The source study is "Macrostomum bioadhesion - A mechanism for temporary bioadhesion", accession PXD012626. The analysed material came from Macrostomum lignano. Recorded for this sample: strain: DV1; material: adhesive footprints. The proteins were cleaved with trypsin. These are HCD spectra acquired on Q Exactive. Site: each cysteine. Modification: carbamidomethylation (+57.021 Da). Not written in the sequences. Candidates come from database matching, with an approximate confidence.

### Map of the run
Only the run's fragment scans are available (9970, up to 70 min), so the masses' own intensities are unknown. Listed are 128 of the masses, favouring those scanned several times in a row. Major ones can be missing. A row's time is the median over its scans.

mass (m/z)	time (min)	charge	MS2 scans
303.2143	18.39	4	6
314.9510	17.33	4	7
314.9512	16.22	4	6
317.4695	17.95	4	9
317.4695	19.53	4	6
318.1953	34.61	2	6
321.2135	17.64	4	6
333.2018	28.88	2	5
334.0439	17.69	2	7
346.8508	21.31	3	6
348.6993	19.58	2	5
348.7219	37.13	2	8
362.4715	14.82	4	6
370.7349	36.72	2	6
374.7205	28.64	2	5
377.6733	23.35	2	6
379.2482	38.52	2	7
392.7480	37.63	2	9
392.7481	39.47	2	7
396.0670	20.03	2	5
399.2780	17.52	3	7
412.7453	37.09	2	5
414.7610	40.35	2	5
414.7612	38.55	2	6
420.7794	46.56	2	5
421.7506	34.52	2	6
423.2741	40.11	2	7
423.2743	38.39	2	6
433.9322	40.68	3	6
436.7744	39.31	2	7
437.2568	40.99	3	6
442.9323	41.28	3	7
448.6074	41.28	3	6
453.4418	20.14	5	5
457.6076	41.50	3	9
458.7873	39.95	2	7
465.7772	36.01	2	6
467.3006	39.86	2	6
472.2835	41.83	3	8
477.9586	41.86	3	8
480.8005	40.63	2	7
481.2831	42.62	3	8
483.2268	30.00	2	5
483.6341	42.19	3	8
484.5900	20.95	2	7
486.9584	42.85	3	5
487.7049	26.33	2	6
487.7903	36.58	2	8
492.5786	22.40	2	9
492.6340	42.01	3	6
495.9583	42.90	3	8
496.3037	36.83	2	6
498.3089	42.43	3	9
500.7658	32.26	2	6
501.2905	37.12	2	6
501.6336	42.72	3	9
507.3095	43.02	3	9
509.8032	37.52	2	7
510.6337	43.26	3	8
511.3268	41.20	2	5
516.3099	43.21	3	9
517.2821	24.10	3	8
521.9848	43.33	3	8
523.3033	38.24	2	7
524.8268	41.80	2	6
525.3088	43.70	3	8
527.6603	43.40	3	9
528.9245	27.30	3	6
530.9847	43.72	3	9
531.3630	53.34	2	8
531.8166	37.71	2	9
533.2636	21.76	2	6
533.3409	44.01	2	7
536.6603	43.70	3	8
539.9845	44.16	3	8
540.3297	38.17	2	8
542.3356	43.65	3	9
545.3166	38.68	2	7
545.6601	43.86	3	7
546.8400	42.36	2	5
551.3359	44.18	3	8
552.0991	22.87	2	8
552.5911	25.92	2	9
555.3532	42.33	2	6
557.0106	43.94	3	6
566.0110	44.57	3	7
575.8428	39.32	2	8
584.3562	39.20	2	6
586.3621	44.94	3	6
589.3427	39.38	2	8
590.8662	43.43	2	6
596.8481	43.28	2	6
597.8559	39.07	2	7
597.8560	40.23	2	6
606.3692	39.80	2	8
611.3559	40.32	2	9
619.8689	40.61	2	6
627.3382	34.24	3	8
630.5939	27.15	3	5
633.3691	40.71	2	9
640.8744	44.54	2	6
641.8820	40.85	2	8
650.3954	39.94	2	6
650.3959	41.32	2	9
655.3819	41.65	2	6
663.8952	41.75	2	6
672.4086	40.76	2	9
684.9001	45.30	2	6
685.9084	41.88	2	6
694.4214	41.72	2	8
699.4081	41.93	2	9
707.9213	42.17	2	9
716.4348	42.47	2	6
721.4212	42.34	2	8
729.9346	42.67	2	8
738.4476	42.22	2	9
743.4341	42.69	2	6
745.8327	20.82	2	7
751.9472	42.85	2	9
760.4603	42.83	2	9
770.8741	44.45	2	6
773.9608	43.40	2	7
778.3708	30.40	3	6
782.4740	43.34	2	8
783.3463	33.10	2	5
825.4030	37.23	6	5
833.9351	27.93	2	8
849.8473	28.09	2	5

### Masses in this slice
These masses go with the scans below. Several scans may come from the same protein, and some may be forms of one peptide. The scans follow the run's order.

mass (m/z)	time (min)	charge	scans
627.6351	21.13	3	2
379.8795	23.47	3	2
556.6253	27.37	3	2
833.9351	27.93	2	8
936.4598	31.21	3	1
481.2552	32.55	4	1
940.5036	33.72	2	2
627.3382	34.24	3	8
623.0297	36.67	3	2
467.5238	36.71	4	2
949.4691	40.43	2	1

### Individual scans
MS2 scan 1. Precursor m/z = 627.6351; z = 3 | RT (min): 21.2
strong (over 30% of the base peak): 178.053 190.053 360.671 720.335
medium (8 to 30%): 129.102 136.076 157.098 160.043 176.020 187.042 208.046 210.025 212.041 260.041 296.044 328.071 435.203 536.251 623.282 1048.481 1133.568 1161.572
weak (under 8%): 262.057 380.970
Annotation: y4 = 435.203; y5 +T = 536.251; y6 +S = 623.282; y7 +P = 720.335; y7^2 = 360.671; b10 = 1048.481; b11 +I = 1161.572; y1-18 = 129.102; a11 = 1133.568
Proposed peptide: LGSCRQSSTAIPSTGCAK
How sure: high, 90%
Runners-up: none in contention

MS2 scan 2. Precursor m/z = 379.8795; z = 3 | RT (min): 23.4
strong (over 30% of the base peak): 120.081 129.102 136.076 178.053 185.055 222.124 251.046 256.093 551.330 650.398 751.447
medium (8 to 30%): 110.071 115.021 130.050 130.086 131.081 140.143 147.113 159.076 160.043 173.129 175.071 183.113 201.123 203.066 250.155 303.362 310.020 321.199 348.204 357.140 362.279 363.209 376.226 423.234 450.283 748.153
Annotation: y1 +K = 147.113; y3 +FR = 450.283; y4 +T = 551.330; y5 +V = 650.398; y6 +T = 751.447; y6^2 = 376.226; y1-18 = 129.102; y1-17 = 130.086; a2 = 201.123; immonium F = 120.081
Proposed peptide: IDSATVTFRK
How sure: very high, 99%
Runners-up: none in contention

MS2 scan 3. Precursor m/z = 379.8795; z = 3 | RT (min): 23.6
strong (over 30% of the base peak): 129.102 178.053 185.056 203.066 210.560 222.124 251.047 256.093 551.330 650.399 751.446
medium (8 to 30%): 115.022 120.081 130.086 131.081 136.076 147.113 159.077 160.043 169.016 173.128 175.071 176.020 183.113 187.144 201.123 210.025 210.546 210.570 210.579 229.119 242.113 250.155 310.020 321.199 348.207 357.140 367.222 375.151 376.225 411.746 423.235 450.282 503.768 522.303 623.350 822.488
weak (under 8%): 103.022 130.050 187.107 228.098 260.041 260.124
The same precursor as scan 2 and at about the same time. Shared peaks include scan 2's y1, y3, y4, y5, y6 and y6^2.
Annotation: y1 +K = 147.113; y3 +FR = 450.282; y4 +T = 551.330; y5 +V = 650.399; y6 +T = 751.446; y6^2 = 376.225; y7 +A = 822.488; y7^2 = 411.746; b2 +ID = 229.119; y1-18 = 129.102; y1-17 = 130.086; y6-18^2 = 367.222; y9-18^2 = 503.768; a2 = 201.123; int(SAT-18) = 242.113; int(SAT) = 260.124; int(DSAT) = 375.151; immonium F = 120.081
Proposed peptide: IDSATVTFRK
How sure: very high, 99%
Runners-up: none in contention

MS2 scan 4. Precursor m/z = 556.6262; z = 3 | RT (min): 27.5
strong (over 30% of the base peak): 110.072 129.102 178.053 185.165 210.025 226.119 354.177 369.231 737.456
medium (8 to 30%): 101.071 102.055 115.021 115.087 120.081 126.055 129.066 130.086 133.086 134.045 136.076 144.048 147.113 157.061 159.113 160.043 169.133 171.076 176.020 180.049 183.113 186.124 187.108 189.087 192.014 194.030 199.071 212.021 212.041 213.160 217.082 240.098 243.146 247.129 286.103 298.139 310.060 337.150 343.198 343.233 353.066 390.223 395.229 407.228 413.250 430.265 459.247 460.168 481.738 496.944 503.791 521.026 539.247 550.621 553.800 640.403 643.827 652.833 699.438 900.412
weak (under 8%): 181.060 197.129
Annotation: y1 +K = 147.113; y3 +PV = 343.233; y4 +S = 430.265; y6 +PI = 640.403; y7 +P = 737.456; y7^2 = 369.231; b2 +ES = 217.082; y1-18 = 129.102; y1-17 = 130.086; b2-18 = 199.071; b3-18 = 286.103; b5-18 = 460.168; a1 = 102.055; a2 = 189.087; parent-17^3 = 550.621; int(PQQ) = 354.177; int(PPIS) = 395.229; immonium Q = 101.071
Proposed peptide: ESSSSPQQVPPISPVK isolated at M+1
How sure: high, 90%
Runners-up: none in contention

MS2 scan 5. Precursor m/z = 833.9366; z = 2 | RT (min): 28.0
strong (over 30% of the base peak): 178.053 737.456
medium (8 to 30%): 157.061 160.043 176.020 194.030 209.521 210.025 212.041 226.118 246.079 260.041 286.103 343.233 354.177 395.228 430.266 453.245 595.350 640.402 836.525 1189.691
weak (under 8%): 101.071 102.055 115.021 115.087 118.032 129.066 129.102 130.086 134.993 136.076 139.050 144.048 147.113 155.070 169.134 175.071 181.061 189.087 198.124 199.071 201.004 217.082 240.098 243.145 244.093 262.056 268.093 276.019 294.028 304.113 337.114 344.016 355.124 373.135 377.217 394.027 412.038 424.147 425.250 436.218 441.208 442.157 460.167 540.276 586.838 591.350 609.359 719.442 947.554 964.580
Annotation: y1 +K = 147.113; y3 +PV = 343.233; y4 +S = 430.266; y6 +PI = 640.402; y7 +P = 737.456; y8 +V = 836.525; y9 +Q = 964.580; y11 +PQ = 1189.691; y11^2 = 595.350; b2 +ES = 217.082; b3 +S = 304.113; y1-18 = 129.102; y1-17 = 130.086; y7-18 = 719.442; y9-17 = 947.554; y11-17^2 = 586.838; b2-18 = 199.071; b3-18 = 286.103; b4-18 = 373.135; b5-18 = 460.167; a1 = 102.055; a2 = 189.087; int(PQQ) = 354.177; int(PPIS) = 395.228; int(SPQQ) = 441.208; int(PQQV) = 453.245; int(PPISPV) = 591.350; immonium Q = 101.071
Proposed peptide: ESSSSPQQVPPISPVK
How sure: very high, 99%
Runners-up: none in contention

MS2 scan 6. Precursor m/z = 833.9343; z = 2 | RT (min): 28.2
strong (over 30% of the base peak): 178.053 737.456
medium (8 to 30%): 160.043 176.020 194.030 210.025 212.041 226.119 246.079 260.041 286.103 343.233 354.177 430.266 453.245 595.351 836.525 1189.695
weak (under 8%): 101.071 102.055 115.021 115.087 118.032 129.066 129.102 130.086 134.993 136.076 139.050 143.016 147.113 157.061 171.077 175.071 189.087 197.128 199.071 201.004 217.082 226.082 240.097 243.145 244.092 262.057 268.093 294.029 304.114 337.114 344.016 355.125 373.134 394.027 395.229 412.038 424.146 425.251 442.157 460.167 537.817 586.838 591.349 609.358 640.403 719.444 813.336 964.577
The same precursor as scan 5 and at about the same time. The peaks in common include scan 5's y3, y4, y6, y7, y8, y9, y11 and y11^2.
Annotation: y1 +K = 147.113; y3 +PV = 343.233; y4 +S = 430.266; y6 +PI = 640.403; y7 +P = 737.456; y8 +V = 836.525; y9 +Q = 964.577; y11 +PQ = 1189.695; y11^2 = 595.351; b2 +ES = 217.082; b3 +S = 304.114; y1-18 = 129.102; y1-17 = 130.086; y7-18 = 719.444; y10-18^2 = 537.817; y11-17^2 = 586.838; b2-18 = 199.071; b3-18 = 286.103; b4-18 = 373.134; b5-18 = 460.167; b8-18 = 813.336; a1 = 102.055; a2 = 189.087; int(PQQ) = 354.177; int(PPIS) = 395.229; int(PQQV) = 453.245; int(PPISPV) = 591.349; immonium Q = 101.071
Proposed peptide: ESSSSPQQVPPISPVK
How sure: very high, 99%
Runners-up: none in contention

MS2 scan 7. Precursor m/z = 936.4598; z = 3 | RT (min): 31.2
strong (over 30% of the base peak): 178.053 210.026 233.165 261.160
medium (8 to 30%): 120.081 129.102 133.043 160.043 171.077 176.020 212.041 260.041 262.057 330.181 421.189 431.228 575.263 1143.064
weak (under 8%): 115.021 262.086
Annotation: y5 = 575.263; y25^2 = 1143.064; b2 +IF = 261.160; b3 +C = 421.189; y1-18 = 129.102; a2 = 233.165; immonium F = 120.081; immonium C(cam) = 133.043
Proposed peptide: IFCTPTAGSSSGVTGGGLRAPVGTPCGNK isolated at M+1
How sure: low, 60%
Runners-up: none of these (low, 40%)

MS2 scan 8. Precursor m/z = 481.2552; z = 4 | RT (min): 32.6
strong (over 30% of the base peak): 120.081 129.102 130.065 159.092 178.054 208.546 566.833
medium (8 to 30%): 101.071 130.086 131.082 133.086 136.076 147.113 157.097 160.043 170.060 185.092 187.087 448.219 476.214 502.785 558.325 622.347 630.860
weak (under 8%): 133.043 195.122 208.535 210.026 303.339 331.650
Annotation: y1 +K = 147.113; y10^2 = 566.833; y11^2 +Q = 630.860; b2 +SP = 185.092; b5 +SGF = 476.214; y1-18 = 129.102; y1-17 = 130.086; y10-17^2 = 558.325; y11-17^2 = 622.347; a2 = 157.097; a5 = 448.219; immonium Q = 101.071; immonium F = 120.081; immonium W = 159.092
Proposed peptide: SPSGFWQGSFTRPARIK
How sure: high, 90%
Runners-up: none in contention

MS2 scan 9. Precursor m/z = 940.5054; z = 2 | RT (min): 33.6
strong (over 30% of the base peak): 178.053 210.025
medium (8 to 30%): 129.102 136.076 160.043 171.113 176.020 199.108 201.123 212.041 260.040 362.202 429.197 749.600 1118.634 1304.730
Annotation: y3 +SQK = 362.202; y10 = 1118.634; y12 +SV = 1304.730; b2 +TP = 199.108; b4 +TE = 429.197; y1-18 = 129.102; a2 = 171.113
Proposed peptide: TPTEFSVTVKLDTVSQK
How sure: high, 90%
Runners-up: none in contention

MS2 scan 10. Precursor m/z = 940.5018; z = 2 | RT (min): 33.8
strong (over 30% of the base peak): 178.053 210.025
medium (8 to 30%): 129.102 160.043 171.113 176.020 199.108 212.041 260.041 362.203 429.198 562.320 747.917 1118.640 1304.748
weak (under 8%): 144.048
Same precursor as scan 9 and at about the same time. The peaks in common include that scan's b2, b4, y3, y10 and y12.
Annotation: y3 +SQK = 362.203; y5 +TV = 562.320; y10 = 1118.640; y12 +SV = 1304.748; b2 +TP = 199.108; b4 +TE = 429.198; y1-18 = 129.102; a2 = 171.113
Proposed peptide: TPTEFSVTVKLDTVSQK
How sure: high, 90%
Runners-up: none in contention

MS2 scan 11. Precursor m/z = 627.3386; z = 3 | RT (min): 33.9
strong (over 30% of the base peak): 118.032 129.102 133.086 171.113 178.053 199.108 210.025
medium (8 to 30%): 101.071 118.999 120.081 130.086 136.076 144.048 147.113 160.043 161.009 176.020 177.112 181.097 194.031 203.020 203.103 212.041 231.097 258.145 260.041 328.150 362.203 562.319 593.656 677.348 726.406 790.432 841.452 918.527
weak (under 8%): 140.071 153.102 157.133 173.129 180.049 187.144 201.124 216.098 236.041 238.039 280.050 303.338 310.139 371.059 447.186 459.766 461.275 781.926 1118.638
Same neutral mass as scan 9, at another charge and at about the same time. Shared peaks include scan 9's b2, y3 and y10.
Annotation: y1 +K = 147.113; y3 +SQ = 362.203; y4 +V = 461.275; y5 +T = 562.319; y6 +D = 677.348; y7 +L = 790.432; y8 +K = 918.527; y8^2 = 459.766; y10 +TV = 1118.638; y13^2 +FSV = 726.406; y15^2 +TE = 841.452; y16^3 +P = 593.656; b2 +TP = 199.108; y1-18 = 129.102; y1-17 = 130.086; y2-17 = 258.145; y14-18^2 = 781.926; b2-18 = 181.097; a2 = 171.113; int(PTE-18) = 310.139; int(PTE) = 328.150; immonium Q = 101.071; immonium F = 120.081
Proposed peptide: TPTEFSVTVKLDTVSQK
How sure: very high, 98%
Runners-up: none in contention

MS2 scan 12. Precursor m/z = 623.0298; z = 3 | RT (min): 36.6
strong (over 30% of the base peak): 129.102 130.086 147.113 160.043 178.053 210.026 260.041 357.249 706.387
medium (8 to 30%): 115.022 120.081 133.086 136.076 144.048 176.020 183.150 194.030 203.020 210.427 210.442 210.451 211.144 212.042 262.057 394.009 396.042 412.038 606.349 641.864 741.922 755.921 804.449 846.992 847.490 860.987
Annotation: y1 +K = 147.113; y3 +PI = 357.249; b10^2 = 606.349; b11^2 +A = 641.864; b12^2 +E = 706.387; b13^2 +V = 755.921; b14^2 +P = 804.449; b15^2 +I = 860.987; y1-18 = 129.102; y1-17 = 130.086; y15-18^2 = 846.992; y15-18^2 isotope = 847.490
Proposed peptide: RSTLRNLLQEAEVPIK
How sure: high, 90%
Runners-up: none in contention

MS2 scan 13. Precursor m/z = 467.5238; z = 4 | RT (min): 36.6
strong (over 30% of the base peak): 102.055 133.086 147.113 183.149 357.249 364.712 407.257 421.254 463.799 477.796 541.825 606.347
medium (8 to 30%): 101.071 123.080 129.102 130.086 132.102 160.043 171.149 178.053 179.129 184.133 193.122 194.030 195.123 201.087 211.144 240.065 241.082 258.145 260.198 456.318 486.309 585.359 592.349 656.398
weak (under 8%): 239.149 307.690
Same neutral mass as scan 12, in a different charge state and at about the same time. Recurring here: scan 12's b10^2, y1 and y3.
Annotation: y1 +K = 147.113; y2 +I = 260.198; y3 +P = 357.249; y3^2 = 179.129; y4 +V = 456.318; y5 +E = 585.359; y6 +A = 656.398; b5^2 = 307.690; b6^2 +N = 364.712; b7^2 +L = 421.254; b8^2 +L = 477.796; b9^2 +Q = 541.825; b10^2 +E = 606.347; y1-18 = 129.102; y1-17 = 130.086; int(PI-28) = 183.149; int(EA) = 201.087; int(PI) = 211.144; immonium Q = 101.071; immonium E = 102.055
Proposed peptide: RSTLRNLLQEAEVPIK
How sure: very high, 99%
Runners-up: none in contention

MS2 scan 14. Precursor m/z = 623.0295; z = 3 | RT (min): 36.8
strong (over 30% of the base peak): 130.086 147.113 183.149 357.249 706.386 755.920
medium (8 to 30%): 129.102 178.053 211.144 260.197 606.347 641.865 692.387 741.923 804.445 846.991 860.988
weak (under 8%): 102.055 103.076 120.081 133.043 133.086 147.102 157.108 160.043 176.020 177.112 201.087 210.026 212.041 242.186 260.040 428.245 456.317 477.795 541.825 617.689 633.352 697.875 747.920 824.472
The same neutral mass as scan 13, in a different charge state and at about the same time. The peaks in common include scan 13's b8^2, b9^2, b10^2, y1, y2, y3 and y4.
Annotation: y1 +K = 147.113; y2 +I = 260.197; y3 +P = 357.249; y4 +V = 456.317; b8^2 = 477.795; b9^2 +Q = 541.825; b10^2 +E = 606.347; b11^2 +A = 641.865; b12^2 +E = 706.386; b13^2 +V = 755.920; b14^2 +P = 804.445; b15^2 +I = 860.988; y1-18 = 129.102; y1-17 = 130.086; y2-18 = 242.186; y15-18^2 = 846.991; b7-17 = 824.472; b11-17^2 = 633.352; b12-17^2 = 697.875; int(PI-28) = 183.149; int(EA) = 201.087; int(PI) = 211.144; immonium E = 102.055
Proposed peptide: RSTLRNLLQEAEVPIK
How sure: very high, 99%
Runners-up: none in contention

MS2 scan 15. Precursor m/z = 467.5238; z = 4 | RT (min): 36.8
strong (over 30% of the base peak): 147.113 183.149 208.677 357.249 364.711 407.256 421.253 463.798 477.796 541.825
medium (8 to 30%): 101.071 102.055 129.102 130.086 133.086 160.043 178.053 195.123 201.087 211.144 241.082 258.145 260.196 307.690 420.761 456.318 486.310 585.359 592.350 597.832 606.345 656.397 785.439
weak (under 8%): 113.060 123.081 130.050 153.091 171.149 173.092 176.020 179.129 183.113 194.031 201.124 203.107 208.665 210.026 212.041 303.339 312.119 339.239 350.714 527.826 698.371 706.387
Same precursor as scan 13 and at about the same time. The peaks in common include that scan's b10^2, y1, y2, y3, y3^2, y4, y5 and y6.
Annotation: y1 +K = 147.113; y2 +I = 260.196; y3 +P = 357.249; y3^2 = 179.129; y4 +V = 456.318; y5 +E = 585.359; y6 +A = 656.397; y7 +E = 785.439; b5^2 = 307.690; b6^2 +N = 364.711; b7^2 +L = 421.253; b8^2 +L = 477.796; b9^2 +Q = 541.825; b10^2 +E = 606.345; b12^2 +AE = 706.387; y1-18 = 129.102; y1-17 = 130.086; y3-18 = 339.239; b10-17^2 = 597.832; int(EA-28) = 173.092; int(PI-28) = 183.149; int(EA) = 201.087; int(PI) = 211.144; immonium Q = 101.071; immonium E = 102.055
Proposed peptide: RSTLRNLLQEAEVPIK
How sure: very high, 99%
Runners-up: none in contention

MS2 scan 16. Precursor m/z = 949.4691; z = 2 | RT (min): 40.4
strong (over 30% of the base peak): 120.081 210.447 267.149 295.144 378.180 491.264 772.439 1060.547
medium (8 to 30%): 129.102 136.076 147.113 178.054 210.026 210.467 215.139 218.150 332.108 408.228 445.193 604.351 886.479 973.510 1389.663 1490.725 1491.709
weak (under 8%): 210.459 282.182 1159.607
Annotation: y1 +K = 147.113; y2 +A = 218.150; y3 +C = 378.180; y4 +I = 491.264; y5 +L = 604.351; y7 +PA = 772.439; y8 +N = 886.479; y9 +S = 973.510; y10 +S = 1060.547; y11 +V = 1159.607; y13 +DD = 1389.663; y14 +T = 1490.725; b2 +FF = 295.144; b3 +L = 408.228; y1-18 = 129.102; a2 = 267.149; int(LT) = 215.139; int(PAL) = 282.182; int(TDD) = 332.108; int(LTDD) = 445.193; immonium F = 120.081
Proposed peptide: FFLTDDVSSNPALICAK
How sure: very high, 99%
Runners-up: none in contention

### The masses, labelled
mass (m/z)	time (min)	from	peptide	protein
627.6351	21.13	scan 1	LGSCRQSSTAIPSTGCAK	WSC domain-containing protein (A0A1I8GCU5)
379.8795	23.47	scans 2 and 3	IDSATVTFRK	VWFD domain-containing protein (A0A1I8IM20)
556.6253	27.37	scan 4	ESSSSPQQVPPISPVK isolated at M+1	VWFD domain-containing protein (A0A1I8IM20)
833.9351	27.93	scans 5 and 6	ESSSSPQQVPPISPVK	VWFD domain-containing protein (A0A1I8IM20)
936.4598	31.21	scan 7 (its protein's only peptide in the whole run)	IFCTPTAGSSSGVTGGGLRAPVGTPCGNK isolated at M+1 (uncertain)	Uncharacterized protein (A0A267F5M0), if the peptide is right (rests on one peptide)
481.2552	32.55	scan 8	SPSGFWQGSFTRPARIK	WSC domain-containing protein (A0A1I8GCU5)
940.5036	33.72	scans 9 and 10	TPTEFSVTVKLDTVSQK	VWFD domain-containing protein (A0A1I8IM20)
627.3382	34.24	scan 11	TPTEFSVTVKLDTVSQK	VWFD domain-containing protein (A0A1I8IM20)
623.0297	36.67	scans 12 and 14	RSTLRNLLQEAEVPIK	VWFD domain-containing protein (A0A1I8IM20)
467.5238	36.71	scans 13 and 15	RSTLRNLLQEAEVPIK	VWFD domain-containing protein (A0A1I8IM20)
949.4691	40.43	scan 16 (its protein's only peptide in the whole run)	FFLTDDVSSNPALICAK	Uncharacterized protein (A0A267F5M0) (rests on one peptide)

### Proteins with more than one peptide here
- Scans 1 and 8: 2 peptides of WSC domain-containing protein (A0A1I8GCU5). These scans cover residues 401-417 and 1807-1824 of its 2948 residues.
- Scans 2, 3, 4, 5, 6, 9, 10, 11, 12, 13, 14 and 15: 4 peptides of VWFD domain-containing protein (A0A1I8IM20). These scans cover residues 2087-2103 and 2122-2163 of its 2343 residues.